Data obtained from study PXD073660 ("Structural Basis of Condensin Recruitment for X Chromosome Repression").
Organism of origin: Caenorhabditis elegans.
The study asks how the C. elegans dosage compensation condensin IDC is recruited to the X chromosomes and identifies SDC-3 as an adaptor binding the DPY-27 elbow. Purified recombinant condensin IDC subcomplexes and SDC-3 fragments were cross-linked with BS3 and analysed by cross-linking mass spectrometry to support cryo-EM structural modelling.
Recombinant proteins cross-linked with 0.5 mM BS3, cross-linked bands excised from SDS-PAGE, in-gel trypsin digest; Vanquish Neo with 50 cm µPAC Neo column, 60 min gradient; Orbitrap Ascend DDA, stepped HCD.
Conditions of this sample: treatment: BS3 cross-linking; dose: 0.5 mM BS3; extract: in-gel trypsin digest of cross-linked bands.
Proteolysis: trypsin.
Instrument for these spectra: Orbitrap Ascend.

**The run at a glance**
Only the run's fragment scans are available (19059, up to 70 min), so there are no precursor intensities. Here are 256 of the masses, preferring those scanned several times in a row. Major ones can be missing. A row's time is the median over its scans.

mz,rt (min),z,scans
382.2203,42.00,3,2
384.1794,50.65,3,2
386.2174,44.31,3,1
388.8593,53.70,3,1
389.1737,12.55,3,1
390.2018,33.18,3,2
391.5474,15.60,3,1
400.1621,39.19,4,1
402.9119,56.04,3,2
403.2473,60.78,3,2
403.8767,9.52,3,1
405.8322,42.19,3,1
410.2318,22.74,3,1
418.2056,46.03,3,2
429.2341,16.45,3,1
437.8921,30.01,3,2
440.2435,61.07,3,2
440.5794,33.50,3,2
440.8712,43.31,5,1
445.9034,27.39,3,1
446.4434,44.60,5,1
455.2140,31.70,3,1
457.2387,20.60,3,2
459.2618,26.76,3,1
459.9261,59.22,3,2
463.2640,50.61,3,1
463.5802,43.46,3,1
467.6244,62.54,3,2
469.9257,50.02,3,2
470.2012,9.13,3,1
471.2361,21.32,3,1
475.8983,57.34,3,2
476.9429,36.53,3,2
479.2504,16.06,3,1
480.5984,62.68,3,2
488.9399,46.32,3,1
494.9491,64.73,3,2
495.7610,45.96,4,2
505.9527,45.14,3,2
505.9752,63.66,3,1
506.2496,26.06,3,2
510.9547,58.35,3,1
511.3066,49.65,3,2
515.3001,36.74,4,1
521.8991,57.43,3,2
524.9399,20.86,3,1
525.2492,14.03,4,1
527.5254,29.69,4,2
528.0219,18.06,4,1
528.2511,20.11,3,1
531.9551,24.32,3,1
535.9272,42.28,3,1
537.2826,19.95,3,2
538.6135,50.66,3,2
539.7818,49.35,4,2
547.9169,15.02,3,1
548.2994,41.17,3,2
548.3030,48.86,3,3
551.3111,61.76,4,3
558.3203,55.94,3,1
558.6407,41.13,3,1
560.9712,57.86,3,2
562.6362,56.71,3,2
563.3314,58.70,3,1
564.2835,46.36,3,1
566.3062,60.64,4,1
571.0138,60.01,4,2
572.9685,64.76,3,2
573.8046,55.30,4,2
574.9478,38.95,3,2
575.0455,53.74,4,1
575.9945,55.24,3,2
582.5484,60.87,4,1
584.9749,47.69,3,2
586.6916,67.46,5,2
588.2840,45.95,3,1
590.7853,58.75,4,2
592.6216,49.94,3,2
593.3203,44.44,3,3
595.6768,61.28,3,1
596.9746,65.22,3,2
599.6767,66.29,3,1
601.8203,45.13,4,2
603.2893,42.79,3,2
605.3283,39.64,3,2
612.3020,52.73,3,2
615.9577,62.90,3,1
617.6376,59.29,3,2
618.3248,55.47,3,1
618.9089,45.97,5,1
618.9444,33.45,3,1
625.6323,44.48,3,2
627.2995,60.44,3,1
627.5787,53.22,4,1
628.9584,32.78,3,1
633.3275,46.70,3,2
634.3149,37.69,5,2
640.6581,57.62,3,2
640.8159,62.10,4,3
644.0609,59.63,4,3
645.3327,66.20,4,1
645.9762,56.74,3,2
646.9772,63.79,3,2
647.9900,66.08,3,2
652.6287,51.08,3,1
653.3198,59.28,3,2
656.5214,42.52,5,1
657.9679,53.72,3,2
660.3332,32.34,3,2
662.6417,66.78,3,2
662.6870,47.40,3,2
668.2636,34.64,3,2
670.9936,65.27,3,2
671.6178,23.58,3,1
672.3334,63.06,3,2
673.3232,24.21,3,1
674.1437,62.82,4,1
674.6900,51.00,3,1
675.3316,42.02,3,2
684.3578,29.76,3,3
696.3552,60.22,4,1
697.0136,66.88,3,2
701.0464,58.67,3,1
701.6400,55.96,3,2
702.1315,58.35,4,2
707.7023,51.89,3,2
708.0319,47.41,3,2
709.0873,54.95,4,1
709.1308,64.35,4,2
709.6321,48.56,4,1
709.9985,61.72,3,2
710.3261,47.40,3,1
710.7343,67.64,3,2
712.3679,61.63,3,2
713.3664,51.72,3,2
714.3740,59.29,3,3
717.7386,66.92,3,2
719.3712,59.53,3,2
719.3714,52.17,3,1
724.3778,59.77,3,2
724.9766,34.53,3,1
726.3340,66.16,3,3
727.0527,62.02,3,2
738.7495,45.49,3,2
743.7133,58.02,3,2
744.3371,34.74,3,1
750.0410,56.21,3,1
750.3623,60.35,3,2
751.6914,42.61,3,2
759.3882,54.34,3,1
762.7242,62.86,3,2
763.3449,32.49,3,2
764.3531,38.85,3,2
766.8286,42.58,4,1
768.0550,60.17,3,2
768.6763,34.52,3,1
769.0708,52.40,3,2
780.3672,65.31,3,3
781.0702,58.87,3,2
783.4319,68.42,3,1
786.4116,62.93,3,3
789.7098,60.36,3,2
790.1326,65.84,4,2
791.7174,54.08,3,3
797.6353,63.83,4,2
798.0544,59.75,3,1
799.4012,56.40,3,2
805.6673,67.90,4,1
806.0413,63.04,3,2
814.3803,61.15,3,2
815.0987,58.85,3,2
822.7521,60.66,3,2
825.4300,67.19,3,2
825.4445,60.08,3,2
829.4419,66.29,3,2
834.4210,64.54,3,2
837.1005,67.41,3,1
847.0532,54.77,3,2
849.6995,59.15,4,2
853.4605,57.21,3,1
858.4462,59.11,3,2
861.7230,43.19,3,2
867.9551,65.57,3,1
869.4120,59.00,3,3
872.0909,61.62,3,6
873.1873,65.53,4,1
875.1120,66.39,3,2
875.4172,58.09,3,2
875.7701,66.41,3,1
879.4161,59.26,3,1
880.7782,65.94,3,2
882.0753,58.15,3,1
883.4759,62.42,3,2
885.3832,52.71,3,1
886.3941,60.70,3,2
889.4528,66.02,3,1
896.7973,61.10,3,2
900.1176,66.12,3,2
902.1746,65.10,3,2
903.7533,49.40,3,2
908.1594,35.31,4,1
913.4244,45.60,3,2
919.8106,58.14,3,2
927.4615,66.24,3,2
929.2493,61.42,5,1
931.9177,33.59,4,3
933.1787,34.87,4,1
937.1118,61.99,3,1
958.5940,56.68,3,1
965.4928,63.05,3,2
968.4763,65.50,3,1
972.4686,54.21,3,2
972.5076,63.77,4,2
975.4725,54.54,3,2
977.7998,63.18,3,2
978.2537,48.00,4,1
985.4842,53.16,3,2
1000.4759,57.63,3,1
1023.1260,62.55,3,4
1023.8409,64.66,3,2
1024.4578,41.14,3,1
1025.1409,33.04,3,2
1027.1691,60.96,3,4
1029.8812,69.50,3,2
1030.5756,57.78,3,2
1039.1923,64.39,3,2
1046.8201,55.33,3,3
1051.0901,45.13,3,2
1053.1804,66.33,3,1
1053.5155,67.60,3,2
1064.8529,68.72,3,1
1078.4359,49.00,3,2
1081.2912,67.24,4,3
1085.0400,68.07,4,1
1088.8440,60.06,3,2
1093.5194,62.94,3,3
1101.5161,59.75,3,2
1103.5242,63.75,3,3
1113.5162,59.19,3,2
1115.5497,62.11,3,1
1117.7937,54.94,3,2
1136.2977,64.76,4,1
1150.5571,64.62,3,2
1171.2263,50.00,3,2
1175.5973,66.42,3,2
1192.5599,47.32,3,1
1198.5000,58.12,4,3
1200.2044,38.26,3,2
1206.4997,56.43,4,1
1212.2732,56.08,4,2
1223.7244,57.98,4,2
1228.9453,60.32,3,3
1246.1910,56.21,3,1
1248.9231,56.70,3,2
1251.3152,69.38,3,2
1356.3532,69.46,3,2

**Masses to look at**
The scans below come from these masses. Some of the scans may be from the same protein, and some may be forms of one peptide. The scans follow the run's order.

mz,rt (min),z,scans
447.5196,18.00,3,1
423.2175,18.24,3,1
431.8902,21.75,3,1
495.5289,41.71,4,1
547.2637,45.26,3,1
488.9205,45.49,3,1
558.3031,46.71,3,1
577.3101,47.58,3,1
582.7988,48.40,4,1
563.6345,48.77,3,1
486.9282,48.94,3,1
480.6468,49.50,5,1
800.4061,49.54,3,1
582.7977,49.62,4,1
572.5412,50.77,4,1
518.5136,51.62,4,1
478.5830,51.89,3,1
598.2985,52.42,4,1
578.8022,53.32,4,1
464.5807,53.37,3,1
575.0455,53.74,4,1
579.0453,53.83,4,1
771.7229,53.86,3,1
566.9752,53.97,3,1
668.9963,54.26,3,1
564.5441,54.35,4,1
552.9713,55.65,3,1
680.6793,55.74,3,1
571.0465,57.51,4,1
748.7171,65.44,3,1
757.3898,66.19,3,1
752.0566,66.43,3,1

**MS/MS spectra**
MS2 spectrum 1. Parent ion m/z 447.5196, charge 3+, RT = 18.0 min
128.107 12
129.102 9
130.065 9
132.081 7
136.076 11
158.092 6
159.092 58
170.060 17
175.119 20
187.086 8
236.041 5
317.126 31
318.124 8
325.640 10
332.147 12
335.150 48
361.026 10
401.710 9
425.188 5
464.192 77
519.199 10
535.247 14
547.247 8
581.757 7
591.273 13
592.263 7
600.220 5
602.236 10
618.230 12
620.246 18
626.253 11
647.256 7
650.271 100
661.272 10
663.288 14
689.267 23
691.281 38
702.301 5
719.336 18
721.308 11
Proposed peptide: SC(cam)RDTAWEC(cam)R
Confidence in the match: confident
Peaks accounted for:
y1-NH3	158.092
W immonium	159.092
y1	175.119
y4-NH3 2+	317.126
y2-NH3	318.124
y4 2+	325.640
y2	335.150
y3	464.192
b4	519.199
y8 2+	547.247
b5-H2O	602.236
b5	620.246
y4	650.271
a6	663.288
b6	691.281
y5	721.308

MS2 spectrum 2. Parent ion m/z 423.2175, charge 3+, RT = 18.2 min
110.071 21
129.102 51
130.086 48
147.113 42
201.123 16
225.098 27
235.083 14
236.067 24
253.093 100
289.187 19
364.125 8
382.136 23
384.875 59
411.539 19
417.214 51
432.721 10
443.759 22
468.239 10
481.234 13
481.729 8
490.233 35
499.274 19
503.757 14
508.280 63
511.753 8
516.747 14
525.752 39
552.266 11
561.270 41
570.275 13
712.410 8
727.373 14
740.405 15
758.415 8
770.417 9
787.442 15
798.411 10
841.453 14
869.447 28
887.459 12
Proposed peptide: DHEVNIRDAAK
Confidence in the match: confident
Peaks accounted for:
H immonium	110.071
y1-H2O	129.102
y1-NH3	130.086
y1	147.113
y2-NH3	201.123
a2	225.098
b2-H2O	235.083
b2	253.093
y3	289.187
b3-H2O	364.125
b3	382.136
y10 3+	384.875
prec-H2O 3+	417.214
b7 2+	432.721
y8 2+	443.759
b8 2+	490.233
y9-H2O 2+	499.274
y9 2+	508.280
b9-H2O 2+	516.747
b9 2+	525.752
b10-H2O 2+	552.266
b10 2+	561.270
y7-NH3	770.417
y7	787.442

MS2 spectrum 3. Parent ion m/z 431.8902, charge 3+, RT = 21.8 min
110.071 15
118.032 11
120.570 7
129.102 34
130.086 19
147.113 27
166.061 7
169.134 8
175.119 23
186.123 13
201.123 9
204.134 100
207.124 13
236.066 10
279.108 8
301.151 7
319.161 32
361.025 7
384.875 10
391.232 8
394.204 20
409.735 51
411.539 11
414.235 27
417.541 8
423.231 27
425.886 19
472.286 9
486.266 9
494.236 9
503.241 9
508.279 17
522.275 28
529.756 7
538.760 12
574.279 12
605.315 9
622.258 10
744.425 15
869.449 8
Proposed peptide: (+26)-DHEVNIRDAAK
Confidence in the match: possible
Peaks accounted for:
H immonium	110.071
y1-H2O	129.102
y1-NH3	130.086
y1	147.113
y2-NH3	201.123
b2	279.108
y10 3+	384.875
prec-H2O 3+	425.886
b8-H2O 2+	494.236
b8 2+	503.241
y9 2+	508.279
b9-H2O 2+	529.756
b9 2+	538.760
b10 2+	574.279

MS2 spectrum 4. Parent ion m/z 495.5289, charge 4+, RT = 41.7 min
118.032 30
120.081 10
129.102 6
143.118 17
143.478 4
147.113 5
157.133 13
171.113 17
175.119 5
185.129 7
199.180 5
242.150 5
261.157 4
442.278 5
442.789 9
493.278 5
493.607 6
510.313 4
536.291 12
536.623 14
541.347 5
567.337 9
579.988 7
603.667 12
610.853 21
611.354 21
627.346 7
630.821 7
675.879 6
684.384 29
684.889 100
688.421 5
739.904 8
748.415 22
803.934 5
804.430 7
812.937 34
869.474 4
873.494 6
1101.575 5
Proposed peptide: VAALEQFSNLRPNKHVR
Confidence in the match: confident
Peaks accounted for:
F immonium	120.081
a2	143.118
internal AL-CO	157.133
b2	171.113
y1	175.119
internal AL	185.129
b3	242.150
y8 2+	510.313
y9 2+	567.337
y14 3+	579.988
y15 3+	603.667
y10 2+	610.853
y10 2+ iso1	611.354
y16 3+	627.346
y11-NH3 2+	675.879
y11 2+	684.384
y12-NH3 2+	739.904
y12 2+	748.415
y13-H2O 2+	803.934
y13-NH3 2+	804.430
y13 2+	812.937
y14 2+	869.474

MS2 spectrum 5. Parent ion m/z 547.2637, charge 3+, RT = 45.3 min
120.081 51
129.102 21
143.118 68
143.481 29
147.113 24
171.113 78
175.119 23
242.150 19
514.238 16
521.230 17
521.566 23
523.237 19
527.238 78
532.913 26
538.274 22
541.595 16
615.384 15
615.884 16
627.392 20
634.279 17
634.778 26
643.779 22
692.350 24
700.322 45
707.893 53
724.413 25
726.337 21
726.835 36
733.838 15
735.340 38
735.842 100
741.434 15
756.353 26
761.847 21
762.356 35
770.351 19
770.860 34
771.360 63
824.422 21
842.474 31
Proposed peptide: VAALEQFSNLRPNK with an iron(III) ion in place of three protons (+52.911 Da); the site is not settled
Confidence in the match: possible
Peaks accounted for:
F immonium	120.081
y1-H2O	129.102
a2	143.118
y1	147.113
b2	171.113
b3	242.150
y13 3+	514.238
prec-NH3 3+	541.595
y5	627.392
y10-H2O 2+	634.279
y6-NH3	724.413
y12-H2O 2+	726.337
y12-NH3 2+	726.835
y12 2+	735.340
y6	741.434
y13-H2O 2+	761.847
y13-NH3 2+	762.356
y13 2+	770.860
y13 2+ iso1	771.360

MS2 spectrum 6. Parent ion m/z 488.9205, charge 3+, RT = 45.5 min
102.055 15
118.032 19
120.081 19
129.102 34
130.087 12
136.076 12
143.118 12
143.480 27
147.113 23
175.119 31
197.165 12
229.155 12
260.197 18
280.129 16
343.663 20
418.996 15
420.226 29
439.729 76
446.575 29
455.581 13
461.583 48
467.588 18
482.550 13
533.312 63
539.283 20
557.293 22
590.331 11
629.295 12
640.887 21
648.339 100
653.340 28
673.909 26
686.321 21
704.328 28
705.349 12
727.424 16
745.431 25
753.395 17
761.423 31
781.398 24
Proposed peptide: (cam)-EKIEM(ox)LDLC(cam)LK
Confidence in the match: unlikely
Next best: EK(cam)IEM(ox)LDLC(cam)LK - unlikely; E(cam)KIEM(ox)LDLC(cam)LK - unlikely; EKIE(cam)M(ox)LDLC(cam)LK - unlikely
Fragments explained for the first candidate:
E immonium	102.055
y1-H2O	129.102
y1-NH3	130.087
y1	147.113
y2	260.197
b5-H2O 2+	343.663
y3	420.226
prec-CH4SO 3+	467.588
y4	533.312
b4-H2O	539.283
b4	557.293
y5	648.339
b5-H2O	686.321
b5	704.328
y6	761.423

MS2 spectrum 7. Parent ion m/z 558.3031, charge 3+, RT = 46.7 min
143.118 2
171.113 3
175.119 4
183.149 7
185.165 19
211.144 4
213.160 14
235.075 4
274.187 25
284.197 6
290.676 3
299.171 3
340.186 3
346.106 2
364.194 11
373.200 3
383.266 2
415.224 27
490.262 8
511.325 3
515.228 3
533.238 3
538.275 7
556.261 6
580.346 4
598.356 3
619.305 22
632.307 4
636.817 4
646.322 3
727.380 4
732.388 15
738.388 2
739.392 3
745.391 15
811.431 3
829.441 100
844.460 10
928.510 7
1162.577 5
Proposed peptide: LVAVQSM(ox)VPLETDVR
Confidence in the match: confident
Peaks accounted for:
internal VA-CO	143.118
internal VA	171.113
y1	175.119
internal PL-CO	183.149
a2	185.165
internal PL	211.144
b2	213.160
internal SM(ox)	235.075
y2	274.187
b3	284.197
internal AVQ	299.171
internal PLE	340.186
b4	383.266
y7 2+	415.224
y4	490.262
b5	511.325
y9 2+	538.275
internal PLETD	556.261
b6-H2O	580.346
b6	598.356
y5	619.305
y11-H2O 2+	636.817
b7-H2O	727.380
y6	732.388
b7	745.391
y7-H2O	811.431
y7	829.441
b8	844.460
y8	928.510
y10	1162.577

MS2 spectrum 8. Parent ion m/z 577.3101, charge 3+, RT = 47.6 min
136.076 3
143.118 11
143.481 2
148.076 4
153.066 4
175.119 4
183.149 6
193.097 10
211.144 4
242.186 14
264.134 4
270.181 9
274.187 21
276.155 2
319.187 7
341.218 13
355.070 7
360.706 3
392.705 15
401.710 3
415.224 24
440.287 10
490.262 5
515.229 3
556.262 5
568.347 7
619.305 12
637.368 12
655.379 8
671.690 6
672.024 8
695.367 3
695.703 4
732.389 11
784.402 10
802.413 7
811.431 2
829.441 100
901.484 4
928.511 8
Relative to scan 7, the neutral mass is about 57.02 Da heavier. The peaks in common include that scan's y1, y2, y4, y5, y6, y7, y7 2+ and y8. Shifted by that mass: scan 7's b2 to 270.181, b3 to 341.218, b4 to 440.287, b5 to 568.347, b6 to 655.379.
Proposed peptide: (cam)-LVAVQSM(ox)VPLETDVR
Confidence in the match: likely
Peaks accounted for:
a1	143.118
y1	175.119
internal PL-CO	183.149
internal PL	211.144
a2	242.186
b2	270.181
y2	274.187
b3	341.218
y7 2+	415.224
b4	440.287
y4	490.262
internal PLETD	556.262
b5	568.347
y5	619.305
b6-H2O	637.368
b6	655.379
y6	732.389
b7-H2O	784.402
b7	802.413
y7-H2O	811.431
y7	829.441
b8	901.484
y8	928.511

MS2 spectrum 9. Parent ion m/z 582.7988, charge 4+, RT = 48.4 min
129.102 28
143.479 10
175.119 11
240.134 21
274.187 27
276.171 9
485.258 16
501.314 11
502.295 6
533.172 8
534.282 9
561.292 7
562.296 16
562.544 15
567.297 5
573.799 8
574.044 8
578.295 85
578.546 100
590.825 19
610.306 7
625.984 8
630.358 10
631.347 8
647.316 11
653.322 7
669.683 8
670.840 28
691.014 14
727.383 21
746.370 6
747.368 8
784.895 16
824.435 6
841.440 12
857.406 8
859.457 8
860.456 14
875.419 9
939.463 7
Proposed peptide: EKIEM(ox)LDLC(cam)LKDH(cam)EVNIR
Confidence in the match: probable
Peaks accounted for:
y1	175.119
b2-H2O	240.134
y11 3+	485.258
y4	501.314
y8 2+	534.282
y13 3+	561.292
prec-H2O 4+	578.295
prec-NH3 4+	578.546
y9 2+	590.825
y14 3+	610.306
y5	630.358
y15 3+	653.322
y10 2+	670.840
y16 3+	691.014
y11 2+	727.383
y12 2+	784.895
y6	824.435
y13 2+	841.440
b7-H2O	857.406
b7	875.419
y7	939.463

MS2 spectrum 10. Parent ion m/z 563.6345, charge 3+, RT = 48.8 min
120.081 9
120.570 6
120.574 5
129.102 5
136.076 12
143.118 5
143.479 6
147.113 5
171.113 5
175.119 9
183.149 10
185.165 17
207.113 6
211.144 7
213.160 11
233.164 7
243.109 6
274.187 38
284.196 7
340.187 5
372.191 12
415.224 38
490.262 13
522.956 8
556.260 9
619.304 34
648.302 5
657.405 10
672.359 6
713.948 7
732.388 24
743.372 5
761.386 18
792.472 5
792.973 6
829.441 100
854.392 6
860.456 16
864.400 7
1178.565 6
Relative to scan 7, this peptide measures about 15.99 Da heavier. Shared peaks include scan 7's b3, y1, y2, y4, y5, y6, y7 and y7 2+. Moved by the same mass: that scan's b7 to 761.386, b8 to 860.456, y10 to 1178.565.
Proposed peptide: LVAVQSM(diox)VPLETDVR
Confidence in the match: probable
Peaks accounted for:
internal VA-CO	143.118
internal VA	171.113
y1	175.119
internal PL-CO	183.149
a2	185.165
internal PL	211.144
b2	213.160
y2	274.187
b3	284.196
internal PLE	340.187
y3-NH3	372.191
y7 2+	415.224
y4	490.262
internal PLETD	556.260
y5	619.304
y6	732.388
b7-H2O	743.372
b7	761.386
y7	829.441
b8	860.456
y10	1178.565

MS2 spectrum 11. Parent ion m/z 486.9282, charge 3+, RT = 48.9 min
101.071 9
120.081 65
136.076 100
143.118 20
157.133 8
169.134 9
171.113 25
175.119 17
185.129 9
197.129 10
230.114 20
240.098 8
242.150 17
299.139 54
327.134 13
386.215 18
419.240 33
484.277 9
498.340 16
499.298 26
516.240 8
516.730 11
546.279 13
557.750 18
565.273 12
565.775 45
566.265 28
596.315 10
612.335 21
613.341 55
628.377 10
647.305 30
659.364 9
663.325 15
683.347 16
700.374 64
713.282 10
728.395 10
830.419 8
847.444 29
Proposed peptide: VAALEQFSNLRPN
Confidence in the match: confident
Peaks accounted for:
Q immonium	101.071
F immonium	120.081
a2	143.118
internal AL-CO	157.133
b2	171.113
internal AL	185.129
y2	230.114
b3	242.150
y3	386.215
b5	484.277
y4	499.298
y5-NH3	596.315
b6	612.335
y5	613.341
y6-NH3	683.347
y6	700.374
y7-NH3	830.419
y7	847.444

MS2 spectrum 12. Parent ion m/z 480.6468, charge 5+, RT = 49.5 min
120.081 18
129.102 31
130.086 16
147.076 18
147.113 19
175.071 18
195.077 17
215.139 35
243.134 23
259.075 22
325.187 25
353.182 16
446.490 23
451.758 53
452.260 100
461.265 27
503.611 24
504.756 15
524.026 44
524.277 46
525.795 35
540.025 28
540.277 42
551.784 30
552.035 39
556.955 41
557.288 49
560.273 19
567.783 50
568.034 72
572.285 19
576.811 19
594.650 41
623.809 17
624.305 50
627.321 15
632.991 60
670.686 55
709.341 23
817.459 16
Proposed peptide: IEM(ox)LDLC(cam)LKDHEVNIRDAAK
Confidence in the match: probable
Peaks accounted for:
y1-H2O	129.102
y1-NH3	130.086
y1	147.113
a2	215.139
b2	243.134
y13 3+	503.611
y14 3+	556.955
y14 3+ iso1	557.288
y10 2+	576.811
y15 3+	594.650
b10 2+	624.305
y16 3+	632.991
y17 3+	670.686

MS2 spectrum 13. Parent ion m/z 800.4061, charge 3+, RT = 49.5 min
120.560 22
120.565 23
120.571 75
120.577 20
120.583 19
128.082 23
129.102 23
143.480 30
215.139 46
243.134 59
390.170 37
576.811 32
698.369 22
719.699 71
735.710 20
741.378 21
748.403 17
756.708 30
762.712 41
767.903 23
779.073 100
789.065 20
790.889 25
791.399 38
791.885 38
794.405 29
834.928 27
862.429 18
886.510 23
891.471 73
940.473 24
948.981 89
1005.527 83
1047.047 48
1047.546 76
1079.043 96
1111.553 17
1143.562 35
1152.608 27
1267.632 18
Proposed peptide: IEM(ox)LDLC(cam)LKDHEVNIRDAAK
Confidence in the match: confident
Peaks accounted for:
y1-H2O	129.102
a2	215.139
b2	243.134
b3	390.170
y10 2+	576.811
y12 2+	698.369
y18 3+	719.699
y19 3+	762.712
prec-CH4SO 3+	779.073
prec-H2O 3+	794.405
y14 2+	834.928
y8	886.510
y15 2+	891.471
y16-NH3 2+	940.473
y16 2+	948.981
y17 2+	1005.527
y18-CH4SO 2+	1047.047
y18-CH4SO 2+ iso1	1047.546
y18 2+	1079.043
y19 2+	1143.562
y10	1152.608
y11	1267.632

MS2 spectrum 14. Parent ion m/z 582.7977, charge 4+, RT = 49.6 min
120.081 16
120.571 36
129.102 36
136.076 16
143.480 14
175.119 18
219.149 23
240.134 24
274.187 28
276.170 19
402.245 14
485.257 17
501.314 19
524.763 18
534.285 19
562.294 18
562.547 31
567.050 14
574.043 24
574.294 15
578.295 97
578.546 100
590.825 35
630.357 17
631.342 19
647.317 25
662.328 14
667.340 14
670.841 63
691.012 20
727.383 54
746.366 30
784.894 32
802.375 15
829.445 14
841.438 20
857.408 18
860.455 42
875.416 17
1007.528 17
Proposed peptide: EKIEM(ox)LDLC(cam)LKDH(cam)EVNIR
Confidence in the match: possible
Next best: EKIEM(ox)LDLC(cam)LK(cam)DHEVNIR - unlikely; EKIEM(ox)LDLC(cam)LKD(cam)HEVNIR - unlikely
Fragments explained for the first candidate:
b2-H2O 2+	120.571
y1	175.119
b2-H2O	240.134
y3	402.245
y11 3+	485.257
y4	501.314
y8 2+	534.285
prec-H2O 4+	578.295
prec-NH3 4+	578.546
y9 2+	590.825
y5	630.357
y10-NH3 2+	662.328
y10 2+	670.841
y16 3+	691.012
y11 2+	727.383
y12 2+	784.894
y13 2+	841.438
b7-H2O	857.408
b7	875.416

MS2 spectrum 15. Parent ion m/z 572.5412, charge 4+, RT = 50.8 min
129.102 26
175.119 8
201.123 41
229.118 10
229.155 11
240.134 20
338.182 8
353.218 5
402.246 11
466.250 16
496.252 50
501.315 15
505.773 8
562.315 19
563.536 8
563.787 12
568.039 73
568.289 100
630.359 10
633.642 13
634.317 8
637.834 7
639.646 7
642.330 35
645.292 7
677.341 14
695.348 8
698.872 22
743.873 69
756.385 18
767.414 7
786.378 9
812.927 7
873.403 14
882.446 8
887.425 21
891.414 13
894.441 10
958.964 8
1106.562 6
Compared with scan 9, the neutral mass is about 41.03 Da lighter. Shared peaks include that scan's y1, y4 and y5. Moved by the same mass, divided by the ion's charge: that scan's y15 3+ to 639.646, y16 3+ to 677.341.
Proposed peptide: EKIEM(diox)LDLC(cam)LKDHEVNIR
Confidence in the match: probable
Peaks accounted for:
y1	175.119
internal LD-CO	201.123
internal LD	229.118
b2-H2O	240.134
b3-H2O	353.218
y3	402.246
y11 3+	466.250
y4	501.315
y8 2+	505.773
y9 2+	562.315
prec-H2O 4+	568.039
prec-NH3 4+	568.289
y5	630.359
y15 3+	639.646
y10 2+	642.330
b5-H2O	645.292
y16 3+	677.341
y11 2+	698.872
y12 2+	756.385
y6	767.414
y13 2+	812.927
b7-H2O	873.403
y7	882.446
b7	891.414
y14 2+	894.441
y15 2+	958.964

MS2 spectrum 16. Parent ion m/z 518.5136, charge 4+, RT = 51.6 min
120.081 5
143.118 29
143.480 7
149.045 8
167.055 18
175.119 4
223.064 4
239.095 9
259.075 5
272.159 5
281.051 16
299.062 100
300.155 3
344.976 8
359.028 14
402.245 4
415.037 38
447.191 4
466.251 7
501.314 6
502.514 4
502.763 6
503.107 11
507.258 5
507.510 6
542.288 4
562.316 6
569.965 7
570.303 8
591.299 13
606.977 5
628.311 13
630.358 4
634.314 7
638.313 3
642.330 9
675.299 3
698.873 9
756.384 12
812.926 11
Against scan 9, this peptide measures about 257.14 Da lighter. The peaks in common include that scan's y1, y4 and y5.
Proposed peptide: (cam)-IEM(ox)LDLC(cam)LKDHEVNIR
Confidence in the match: likely
Next best: IE(cam)M(ox)LDLC(cam)LKDHEVNIR - unlikely
Fragments explained for the first candidate:
a1	143.118
y1	175.119
a2	272.159
b2	300.155
y3	402.245
b3	447.191
y11 3+	466.251
y4	501.314
prec-CH4SO 4+	502.514
prec-CH4SO 4+ iso1	502.763
y13 3+	542.288
y9 2+	562.316
y14 3+	591.299
y5	630.358
y15 3+	634.314
y10 2+	642.330
b5	675.299
y11 2+	698.873
y12 2+	756.384
y13 2+	812.926

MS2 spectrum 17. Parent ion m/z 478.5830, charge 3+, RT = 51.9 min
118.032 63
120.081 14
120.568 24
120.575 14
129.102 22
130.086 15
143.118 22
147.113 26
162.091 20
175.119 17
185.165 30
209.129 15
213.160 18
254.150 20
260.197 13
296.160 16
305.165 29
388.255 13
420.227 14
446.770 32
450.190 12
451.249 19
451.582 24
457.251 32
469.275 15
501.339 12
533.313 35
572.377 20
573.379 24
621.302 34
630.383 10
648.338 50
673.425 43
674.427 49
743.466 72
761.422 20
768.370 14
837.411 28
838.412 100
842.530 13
Proposed peptide: (+26)-EKIEM(ox)LDLC(cam)LK
Confidence in the match: possible
Peaks accounted for:
y1-H2O	129.102
y1-NH3	130.086
y1	147.113
y2	260.197
y3	420.227
prec-CH4SO 3+	457.251
y4	533.313
y5	648.338
y6	761.422

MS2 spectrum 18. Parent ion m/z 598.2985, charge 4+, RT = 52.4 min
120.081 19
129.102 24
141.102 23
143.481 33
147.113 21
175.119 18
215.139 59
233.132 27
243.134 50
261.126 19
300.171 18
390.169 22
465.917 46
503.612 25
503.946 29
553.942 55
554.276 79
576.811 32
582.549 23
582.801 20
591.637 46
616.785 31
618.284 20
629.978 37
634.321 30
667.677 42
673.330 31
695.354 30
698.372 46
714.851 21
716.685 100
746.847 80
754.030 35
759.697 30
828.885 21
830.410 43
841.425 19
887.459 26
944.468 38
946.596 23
Against scan 13, the neutral mass is about 9.03 Da lighter. Shared peaks include that scan's b2, b3, y10 2+ and y12 2+. Moved by the same mass, divided by the ion's charge: scan 13's y14 2+ to 830.410, y16 2+ to 944.468, y18 3+ to 716.685, y19 3+ to 759.697.
Proposed peptide: IEM(ox)LDLC(triox)LKDHEVNIRDAAK
Confidence in the match: probable
Peaks accounted for:
y1-H2O	129.102
y1	147.113
a2	215.139
internal M(ox)L-CO	233.132
b2	243.134
internal M(ox)L	261.126
b3	390.169
y12 3+	465.917
y13 3+	503.612
y13 3+ iso1	503.946
y14 3+	553.942
y14 3+ iso1	554.276
y10 2+	576.811
y15 3+	591.637
b5	618.284
y16 3+	629.978
y11 2+	634.321
y17 3+	667.677
y12 2+	698.372
y18 3+	716.685
y19 3+	759.697
y14 2+	830.410
y16 2+	944.468

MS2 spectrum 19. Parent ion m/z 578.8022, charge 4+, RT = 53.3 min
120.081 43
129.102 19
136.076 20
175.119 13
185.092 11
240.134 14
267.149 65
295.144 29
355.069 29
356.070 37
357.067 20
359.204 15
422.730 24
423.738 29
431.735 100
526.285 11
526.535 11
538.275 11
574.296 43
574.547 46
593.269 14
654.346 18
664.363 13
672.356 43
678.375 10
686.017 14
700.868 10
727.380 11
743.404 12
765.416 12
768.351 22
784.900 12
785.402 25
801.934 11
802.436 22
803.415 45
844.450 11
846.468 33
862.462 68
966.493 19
Proposed peptide: EKIEMLDLC(cam)LKDH(cam)EVNIR
Confidence in the match: unlikely
Next best: EKIEMLDLC(cam)LK(cam)DHEVNIR - unlikely; EKIEMLDLC(cam)LKDHE(cam)VNIR - unlikely; EKIEMLDLC(cam)LKD(cam)HEVNIR - unlikely
Fragments explained for the first candidate:
y1	175.119
b2-H2O	240.134
prec-H2O 4+	574.296
prec-NH3 4+	574.547
y11 2+	727.380
y12 2+	784.900

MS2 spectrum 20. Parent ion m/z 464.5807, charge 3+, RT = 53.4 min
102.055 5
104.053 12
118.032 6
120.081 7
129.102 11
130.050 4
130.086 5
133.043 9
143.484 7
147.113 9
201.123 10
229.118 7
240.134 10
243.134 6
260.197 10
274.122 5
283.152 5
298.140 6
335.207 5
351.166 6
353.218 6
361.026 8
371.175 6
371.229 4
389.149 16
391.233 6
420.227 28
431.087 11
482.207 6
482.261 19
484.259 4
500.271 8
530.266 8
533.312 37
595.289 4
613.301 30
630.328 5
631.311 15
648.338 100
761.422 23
Proposed peptide: EKIEMLDLC(cam)LK
Confidence in the match: confident
Peaks accounted for:
a1	102.055
M immonium	104.053
y1-H2O	129.102
y1-NH3	130.086
C(cam) immonium	133.043
y1	147.113
internal LD-CO	201.123
internal LD	229.118
b2-H2O	240.134
internal IE	243.134
y2	260.197
internal LC(cam)	274.122
b3-H2O	353.218
b3	371.229
internal DLC(cam)	389.149
y3	420.227
b4-H2O	482.261
b4	500.271
y4	533.312
b5-H2O	613.301
y5-H2O	630.328
b5	631.311
y5	648.338
y6	761.422

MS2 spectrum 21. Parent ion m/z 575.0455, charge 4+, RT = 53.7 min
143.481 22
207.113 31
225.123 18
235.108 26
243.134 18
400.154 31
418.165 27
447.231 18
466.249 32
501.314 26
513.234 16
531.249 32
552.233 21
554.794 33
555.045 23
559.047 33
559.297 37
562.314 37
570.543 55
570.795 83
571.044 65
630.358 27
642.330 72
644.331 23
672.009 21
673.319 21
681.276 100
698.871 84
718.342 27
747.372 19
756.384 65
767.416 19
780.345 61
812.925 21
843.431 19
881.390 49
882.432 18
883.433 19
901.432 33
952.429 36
Proposed peptide: (+26)-EKIEM(ox)LDLC(cam)LKDHEVNIR
Confidence in the match: unlikely
Peaks accounted for:
internal IE-H2O	225.123
internal IE	243.134
y11 3+	466.249
y4	501.314
prec-CH4SO 4+	559.047
prec-CH4SO 4+ iso1	559.297
y9 2+	562.314
prec-H2O 4+	570.543
prec-NH3 4+	570.795
prec-NH3 4+ iso1	571.044
y5	630.358
y10 2+	642.330
y16 3+	672.009
b5	673.319
y11 2+	698.871
y12-H2O 2+	747.372
y12 2+	756.384
y6	767.416
y13 2+	812.925
b7	901.432

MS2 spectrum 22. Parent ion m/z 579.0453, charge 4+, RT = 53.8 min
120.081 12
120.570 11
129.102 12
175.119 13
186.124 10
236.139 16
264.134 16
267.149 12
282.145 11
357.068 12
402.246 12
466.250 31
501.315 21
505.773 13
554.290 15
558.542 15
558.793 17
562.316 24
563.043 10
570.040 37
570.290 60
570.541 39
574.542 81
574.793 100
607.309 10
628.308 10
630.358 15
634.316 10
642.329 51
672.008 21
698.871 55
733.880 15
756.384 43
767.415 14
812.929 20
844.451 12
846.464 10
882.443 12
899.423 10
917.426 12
Against scan 9, this peptide measures about 15.01 Da lighter. The peaks in common include that scan's y1, y4 and y5.
Proposed peptide: (ac)-EKIEM(ox)LDLC(cam)LKDHEVNIR
Confidence in the match: possible
Next best: EK(ac)IEM(ox)LDLC(cam)LKDHEVNIR - unlikely
Fragments explained for the first candidate:
y1	175.119
b2-H2O	282.145
y3	402.246
y11 3+	466.250
y4	501.315
y8 2+	505.773
y9 2+	562.316
prec-CH4SO 4+	563.043
prec-H2O 4+	574.542
prec-NH3 4+	574.793
y5	630.358
y15 3+	634.316
y10 2+	642.329
y16 3+	672.008
y11 2+	698.871
y12 2+	756.384
y6	767.415
y13 2+	812.929
y7	882.443
b7-H2O	899.423
b7	917.426

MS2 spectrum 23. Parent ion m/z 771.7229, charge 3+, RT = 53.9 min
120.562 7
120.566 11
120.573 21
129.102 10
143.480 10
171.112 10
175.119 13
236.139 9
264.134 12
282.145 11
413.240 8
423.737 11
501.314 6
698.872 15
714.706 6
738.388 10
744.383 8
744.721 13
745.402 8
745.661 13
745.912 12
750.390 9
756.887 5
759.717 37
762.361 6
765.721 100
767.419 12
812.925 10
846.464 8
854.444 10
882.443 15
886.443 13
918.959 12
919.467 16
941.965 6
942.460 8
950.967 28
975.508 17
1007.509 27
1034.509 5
Relative to scan 15, this peptide measures about 26.01 Da heavier. The peaks in common include that scan's y1, y4, y6, y7, y11 2+ and y13 2+.
Proposed peptide: (ac)-EKIEM(ox)LDLC(cam)LKDHEVNIR
Confidence in the match: likely
Next best: EK(ac)IEM(ox)LDLC(cam)LKDHEVNIR - unlikely
Fragments explained for the first candidate:
y1	175.119
b2-H2O	282.145
b3	413.240
y4	501.314
y11 2+	698.872
y17 3+	714.706
y6-NH3	750.390
prec-H2O 3+	765.721
y6	767.419
y13 2+	812.925
y14-CH4SO 2+	854.444
y7	882.443
y14 2+	886.443
y15-H2O 2+	941.965
y15-NH3 2+	942.460
y15 2+	950.967
y16-CH4SO 2+	975.508
y16 2+	1007.509

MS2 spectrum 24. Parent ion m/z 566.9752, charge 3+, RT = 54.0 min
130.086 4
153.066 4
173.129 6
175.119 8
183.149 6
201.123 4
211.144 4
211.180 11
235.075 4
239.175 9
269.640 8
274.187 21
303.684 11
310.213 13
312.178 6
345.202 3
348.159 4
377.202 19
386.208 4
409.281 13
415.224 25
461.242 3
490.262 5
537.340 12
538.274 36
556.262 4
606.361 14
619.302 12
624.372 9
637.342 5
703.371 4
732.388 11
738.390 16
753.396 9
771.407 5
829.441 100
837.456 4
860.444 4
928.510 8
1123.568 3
Compared with scan 7, this peptide measures about 26.02 Da heavier. Shared peaks include scan 7's y2, y4, y5, y6, y7, y7 2+, y8 and y9 2+. Shifted by that mass: scan 7's b2 to 239.175, b3 to 310.213, b4 to 409.281, b5 to 537.340, b6 to 624.372.
Proposed peptide: (+26)-LVAVQSM(ox)VPLETDVR
Confidence in the match: probable
Peaks accounted for:
y1	175.119
internal PL-CO	183.149
internal PL	211.144
a2	211.180
internal SM(ox)	235.075
b2	239.175
y2	274.187
b3	310.213
b4	409.281
y7 2+	415.224
y4	490.262
b5	537.340
y9 2+	538.274
internal PLETD	556.262
b6-H2O	606.361
y5	619.302
b6	624.372
y6	732.388
b7-H2O	753.396
b7	771.407
y7	829.441
y8	928.510

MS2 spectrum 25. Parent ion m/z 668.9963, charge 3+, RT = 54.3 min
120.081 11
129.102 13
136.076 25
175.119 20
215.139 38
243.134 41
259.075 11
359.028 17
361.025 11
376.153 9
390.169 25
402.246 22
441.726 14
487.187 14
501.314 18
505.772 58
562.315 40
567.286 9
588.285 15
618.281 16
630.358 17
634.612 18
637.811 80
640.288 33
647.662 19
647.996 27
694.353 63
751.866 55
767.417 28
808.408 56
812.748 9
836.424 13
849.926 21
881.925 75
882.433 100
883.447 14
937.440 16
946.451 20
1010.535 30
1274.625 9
Compared with scan 18, the neutral mass is about 385.20 Da lighter. Shared peaks include scan 18's b2, b3 and b5. Shifted by that mass, divided by the ion's charge: that scan's y11 2+ to 441.726 (y7 2+ here), y12 2+ to 505.772 (y8 2+ here), y14 2+ to 637.811 (y10 2+ here), y16 2+ to 751.866 (y12 2+ here), y18 3+ to 588.285 (y14 3+ here).
Proposed peptide: IEM(ox)LDLC(triox)LKDHEVNIR
Confidence in the match: probable
Peaks accounted for:
y1	175.119
a2	215.139
b2	243.134
internal M(ox)LD	376.153
b3	390.169
y3	402.246
y7 2+	441.726
y4	501.314
y8 2+	505.772
y9 2+	562.315
y14 3+	588.285
b5	618.281
y5	630.358
y10 2+	637.811
prec-CH4SO 3+	647.662
prec-CH4SO 3+ iso1	647.996
y11 2+	694.353
y12 2+	751.866
y6	767.417
y13 2+	808.408
y14-CH4SO 2+	849.926
y14 2+	881.925
y14 2+ iso1	882.433
y15-H2O 2+	937.440
y15 2+	946.451
y8	1010.535
y10	1274.625

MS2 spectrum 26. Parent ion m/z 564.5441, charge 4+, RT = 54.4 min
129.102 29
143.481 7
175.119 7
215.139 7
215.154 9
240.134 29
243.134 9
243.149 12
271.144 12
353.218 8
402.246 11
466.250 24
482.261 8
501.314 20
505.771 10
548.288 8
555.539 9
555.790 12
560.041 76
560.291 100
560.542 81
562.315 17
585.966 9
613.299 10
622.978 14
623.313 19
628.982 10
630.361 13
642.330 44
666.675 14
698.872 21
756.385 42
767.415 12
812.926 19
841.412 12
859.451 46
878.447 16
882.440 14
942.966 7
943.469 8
Relative to scan 15, this peptide measures about 31.99 Da lighter. The peaks in common include that scan's y7, y8 2+, y9 2+, y10 2+, y11 2+, y11 3+, y12 2+ and y13 2+. Moved by the same mass, divided by the ion's charge: that scan's y14 2+ to 878.447, y15 2+ to 942.966, y15 3+ to 628.982, y16 3+ to 666.675.
Proposed peptide: EKIEMLDLC(cam)LKDHEVNIR
Confidence in the match: confident
Peaks accounted for:
y1	175.119
internal IE-CO	215.139
b2-H2O	240.134
internal IE	243.134
b3-H2O	353.218
y3	402.246
y11 3+	466.250
b4-H2O	482.261
y4	501.314
y8 2+	505.771
prec-H2O 4+	560.041
prec-NH3 4+	560.291
prec-NH3 4+ iso1	560.542
y9 2+	562.315
y14 3+	585.966
b5-H2O	613.299
b10 2+	623.313
y15 3+	628.982
y5	630.361
y10 2+	642.330
y16 3+	666.675
y11 2+	698.872
y12 2+	756.385
y6	767.415
y13 2+	812.926
b7-H2O	841.412
y14 2+	878.447
y7	882.440
y15 2+	942.966
y15 2+ iso1	943.469

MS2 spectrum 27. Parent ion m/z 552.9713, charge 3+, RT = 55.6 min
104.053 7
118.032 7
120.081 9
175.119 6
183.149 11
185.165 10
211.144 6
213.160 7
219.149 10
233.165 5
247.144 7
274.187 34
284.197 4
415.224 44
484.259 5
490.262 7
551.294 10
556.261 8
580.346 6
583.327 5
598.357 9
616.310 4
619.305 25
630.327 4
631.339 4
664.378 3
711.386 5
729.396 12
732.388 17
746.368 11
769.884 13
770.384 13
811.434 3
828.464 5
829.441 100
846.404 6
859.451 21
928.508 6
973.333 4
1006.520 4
Against scan 7, this peptide measures about 16.00 Da lighter. Recurring here: that scan's y1, y2, y4, y5, y6, y7, y7 2+ and y8. Moved by the same mass: scan 7's b7 to 729.396, b8 to 828.464.
Proposed peptide: LVAVQSMVPLETDVR
Confidence in the match: confident
Peaks accounted for:
M immonium	104.053
y1	175.119
internal PL-CO	183.149
a2	185.165
internal PL	211.144
b2	213.160
y2	274.187
b3	284.197
y7 2+	415.224
y4	490.262
internal PLETD	556.261
b6-H2O	580.346
b6	598.357
y5	619.305
b7-H2O	711.386
b7	729.396
y6	732.388
b8-NH3	811.434
b8	828.464
y7	829.441
y8	928.508

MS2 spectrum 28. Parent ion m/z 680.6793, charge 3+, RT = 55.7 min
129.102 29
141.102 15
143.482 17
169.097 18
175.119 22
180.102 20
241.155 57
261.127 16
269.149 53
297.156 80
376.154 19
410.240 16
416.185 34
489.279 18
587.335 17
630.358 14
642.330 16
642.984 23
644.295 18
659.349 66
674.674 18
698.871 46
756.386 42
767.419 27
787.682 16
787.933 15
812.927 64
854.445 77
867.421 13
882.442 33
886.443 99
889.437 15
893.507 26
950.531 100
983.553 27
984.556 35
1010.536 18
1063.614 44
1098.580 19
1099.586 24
Against scan 25, the neutral mass is about 35.05 Da heavier. Recurring here: that scan's y1, y5, y6 and y8.
Proposed peptide: (+26)-IEM(ox)LDLC(cam)LKDHEVNIR
Confidence in the match: likely
Peaks accounted for:
y1	175.119
a2	241.155
internal M(ox)L	261.127
b2	269.149
internal M(ox)LD	376.154
b3	416.185
y5	630.358
y10 2+	642.330
b5	644.295
prec-CH4SO 3+	659.349
prec-H2O 3+	674.674
y11 2+	698.871
y12 2+	756.386
y6	767.419
y13 2+	812.927
y14-CH4SO 2+	854.445
y7	882.442
y14 2+	886.443
y8	1010.536

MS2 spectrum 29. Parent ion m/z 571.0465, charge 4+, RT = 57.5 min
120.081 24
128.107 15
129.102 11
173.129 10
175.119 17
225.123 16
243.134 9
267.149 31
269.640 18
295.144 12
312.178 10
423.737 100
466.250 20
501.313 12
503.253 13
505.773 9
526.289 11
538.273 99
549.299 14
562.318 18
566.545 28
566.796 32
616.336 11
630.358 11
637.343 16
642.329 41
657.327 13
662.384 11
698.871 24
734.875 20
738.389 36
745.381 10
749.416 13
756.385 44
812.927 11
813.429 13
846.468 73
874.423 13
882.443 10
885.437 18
Relative to scan 26, this peptide measures about 26.01 Da heavier. The peaks in common include scan 26's y7, y8 2+, y9 2+, y10 2+, y11 2+, y11 3+, y12 2+ and y13 2+.
Proposed peptide: (+26)-EKIEMLDLC(cam)LKDHEVNIR
Confidence in the match: possible
Peaks accounted for:
y1	175.119
y11 3+	466.250
y4	501.313
y8 2+	505.773
b4	526.289
y9 2+	562.318
prec-H2O 4+	566.545
prec-NH3 4+	566.796
y5	630.358
y10 2+	642.329
b5	657.327
y11 2+	698.871
y12 2+	756.385
y13 2+	812.927
y13 2+ iso1	813.429
y7	882.443
b7	885.437

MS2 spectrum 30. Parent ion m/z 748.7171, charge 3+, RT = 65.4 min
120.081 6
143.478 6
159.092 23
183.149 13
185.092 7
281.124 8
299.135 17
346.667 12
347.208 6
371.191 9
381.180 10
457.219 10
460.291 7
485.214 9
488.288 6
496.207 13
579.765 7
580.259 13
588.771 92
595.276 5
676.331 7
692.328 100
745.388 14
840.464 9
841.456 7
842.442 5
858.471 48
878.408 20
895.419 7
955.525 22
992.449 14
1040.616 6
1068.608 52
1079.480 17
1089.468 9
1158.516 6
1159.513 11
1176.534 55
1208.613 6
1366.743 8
Proposed peptide: GLGFLQEIPIPSNWPVDAM(diox)K
Confidence in the match: probable
Peaks accounted for:
F immonium	120.081
W immonium	159.092
internal PS	185.092
internal PSN-H2O	281.124
internal PSN	299.135
y6 2+	346.667
internal LQE	371.191
y3	381.180
a5	460.291
internal PSNW	485.214
b5	488.288
y4	496.207
y10-H2O 2+	579.765
y10-NH3 2+	580.259
y10 2+	588.771
y5	595.276
y6	692.328
b7	745.388
b8-H2O	840.464
b8	858.471
y7	878.408
b9	955.525
y8	992.449
a10	1040.616
b10	1068.608
y9	1079.480
y10-H2O	1158.516
y10-NH3	1159.513
y10	1176.534
b13	1366.743

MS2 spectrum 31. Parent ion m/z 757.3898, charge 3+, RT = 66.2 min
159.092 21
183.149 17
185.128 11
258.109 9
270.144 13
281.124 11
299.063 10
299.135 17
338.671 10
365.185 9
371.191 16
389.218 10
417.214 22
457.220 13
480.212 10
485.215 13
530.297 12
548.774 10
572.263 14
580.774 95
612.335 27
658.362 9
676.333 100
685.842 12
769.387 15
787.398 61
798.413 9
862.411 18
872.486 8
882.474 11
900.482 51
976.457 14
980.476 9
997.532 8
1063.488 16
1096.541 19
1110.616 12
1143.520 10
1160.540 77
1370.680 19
Proposed peptide: (ac)-GLGFLQEIPIPSNWPVDAM(ox)K
Confidence in the match: probable
Peaks accounted for:
W immonium	159.092
a2	185.128
internal QE	258.109
b3	270.144
internal PSN-H2O	281.124
internal PSN	299.135
y6 2+	338.671
y3	365.185
internal LQE	371.191
a4	389.218
b4	417.214
y4	480.212
internal PSNW	485.215
b5	530.297
y10-CH4SO 2+	548.774
y10-NH3 2+	572.263
y10 2+	580.774
y6-CH4SO	612.335
b6	658.362
y6	676.333
y12 2+	685.842
b7-H2O	769.387
b7	787.398
y7-CH4SO	798.413
y7	862.411
a8	872.486
b8-H2O	882.474
b8	900.482
y8	976.457
b9	997.532
y9	1063.488
y10-CH4SO	1096.541
b10	1110.616
y10-NH3	1143.520
y10	1160.540
y12	1370.680

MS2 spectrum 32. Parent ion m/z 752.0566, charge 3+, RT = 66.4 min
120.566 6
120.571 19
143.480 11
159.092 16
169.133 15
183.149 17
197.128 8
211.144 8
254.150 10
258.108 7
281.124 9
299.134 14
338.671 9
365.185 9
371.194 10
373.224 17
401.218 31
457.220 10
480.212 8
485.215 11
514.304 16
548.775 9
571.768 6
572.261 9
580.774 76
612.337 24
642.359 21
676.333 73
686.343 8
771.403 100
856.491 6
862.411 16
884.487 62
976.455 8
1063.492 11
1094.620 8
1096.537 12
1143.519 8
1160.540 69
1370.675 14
Against scan 31, the neutral mass is about 16.00 Da lighter. The peaks in common include that scan's y6, y6 2+, y7, y8, y9, y10, y10 2+ and y12. Moved by the same mass: scan 31's b3 to 254.150, b4 to 401.218, b5 to 514.304, b6 to 642.359, b7 to 771.403.
Proposed peptide: (+26)-GLGFLQEIPIPSNWPVDAM(ox)K
Confidence in the match: probable
Peaks accounted for:
W immonium	159.092
a2	169.133
internal IP-CO	183.149
b2	197.128
internal IP	211.144
b3	254.150
internal QE	258.108
internal PSN-H2O	281.124
internal PSN	299.134
y6 2+	338.671
y3	365.185
internal LQE	371.194
a4	373.224
b4	401.218
y4	480.212
internal PSNW	485.215
b5	514.304
y10-CH4SO 2+	548.775
y10-H2O 2+	571.768
y10-NH3 2+	572.261
y10 2+	580.774
y6-CH4SO	612.337
b6	642.359
y6	676.333
b7	771.403
a8	856.491
y7	862.411
b8	884.487
y8	976.455
y9	1063.492
b10	1094.620
y10-CH4SO	1096.537
y10-NH3	1143.519
y10	1160.540
y12	1370.675

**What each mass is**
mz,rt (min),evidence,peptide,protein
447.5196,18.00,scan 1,SC(cam)RDTAWEC(cam)R,capg-1
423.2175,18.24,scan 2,DHEVNIRDAAK,capg-1
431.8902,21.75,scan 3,(+26)-DHEVNIRDAAK (only a guess),"capg-1, if the peptide is right"
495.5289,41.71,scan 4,VAALEQFSNLRPNKHVR,capg-1
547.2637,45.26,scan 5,"VAALEQFSNLRPNK and an iron(III) ion in place of three protons (+52.911 Da), position not fixed by the fragments (only a guess)","capg-1, if the peptide is right"
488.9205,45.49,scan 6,(cam)-EKIEM(ox)LDLC(cam)LK (only a guess),"capg-1, if the peptide is right"
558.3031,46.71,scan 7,LVAVQSM(ox)VPLETDVR,capg-1
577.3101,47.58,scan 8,(cam)-LVAVQSM(ox)VPLETDVR (uncertain),"capg-1, if the peptide is right"
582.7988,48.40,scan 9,EKIEM(ox)LDLC(cam)LKDH(cam)EVNIR,capg-1
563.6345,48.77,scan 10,LVAVQSM(diox)VPLETDVR,capg-1
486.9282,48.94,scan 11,VAALEQFSNLRPN,capg-1
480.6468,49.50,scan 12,IEM(ox)LDLC(cam)LKDHEVNIRDAAK,capg-1
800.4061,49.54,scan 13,IEM(ox)LDLC(cam)LKDHEVNIRDAAK,capg-1
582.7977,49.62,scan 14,EKIEM(ox)LDLC(cam)LKDH(cam)EVNIR (only a guess),"capg-1, if the peptide is right"
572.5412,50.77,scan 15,EKIEM(diox)LDLC(cam)LKDHEVNIR,capg-1
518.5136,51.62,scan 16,(cam)-IEM(ox)LDLC(cam)LKDHEVNIR (site uncertain),capg-1
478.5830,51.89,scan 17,(+26)-EKIEM(ox)LDLC(cam)LK (only a guess),"capg-1, if the peptide is right"
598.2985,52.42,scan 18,IEM(ox)LDLC(triox)LKDHEVNIRDAAK,capg-1
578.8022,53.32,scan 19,EKIEMLDLC(cam)LKDH(cam)EVNIR (only a guess),"capg-1, if the peptide is right"
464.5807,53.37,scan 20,EKIEMLDLC(cam)LK,capg-1
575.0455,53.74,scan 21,(+26)-EKIEM(ox)LDLC(cam)LKDHEVNIR (only a guess),"capg-1, if the peptide is right"
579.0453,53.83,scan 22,(ac)-EKIEM(ox)LDLC(cam)LKDHEVNIR (uncertain),"capg-1, if the peptide is right"
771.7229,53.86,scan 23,(ac)-EKIEM(ox)LDLC(cam)LKDHEVNIR (site uncertain),capg-1
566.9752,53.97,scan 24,(+26)-LVAVQSM(ox)VPLETDVR,capg-1
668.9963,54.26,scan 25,IEM(ox)LDLC(triox)LKDHEVNIR,capg-1
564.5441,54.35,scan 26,EKIEMLDLC(cam)LKDHEVNIR,capg-1
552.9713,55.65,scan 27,LVAVQSMVPLETDVR,capg-1
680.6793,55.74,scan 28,(+26)-IEM(ox)LDLC(cam)LKDHEVNIR (uncertain),"capg-1, if the peptide is right"
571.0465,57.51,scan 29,(+26)-EKIEMLDLC(cam)LKDHEVNIR (uncertain),"capg-1, if the peptide is right"
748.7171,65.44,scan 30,GLGFLQEIPIPSNWPVDAM(diox)K,capg-1
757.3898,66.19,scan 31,(ac)-GLGFLQEIPIPSNWPVDAM(ox)K,capg-1
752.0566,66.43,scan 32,(+26)-GLGFLQEIPIPSNWPVDAM(ox)K,capg-1

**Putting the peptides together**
- Scans 1, 2, 4, 7, 9, 10, 11, 12, 13, 15, 16, 18, 20, 23, 24, 25, 26, 27, 30, 31 and 32: 10 peptides of Condensin complex subunit capg-1 (capg-1, G5EFJ4). These scans cover residues 253-272, 282-306 and 322-360 of its 1153 residues. Scans 3, 5, 6, 8, 14, 17, 19, 21, 22, 28 and 29 may belong here too.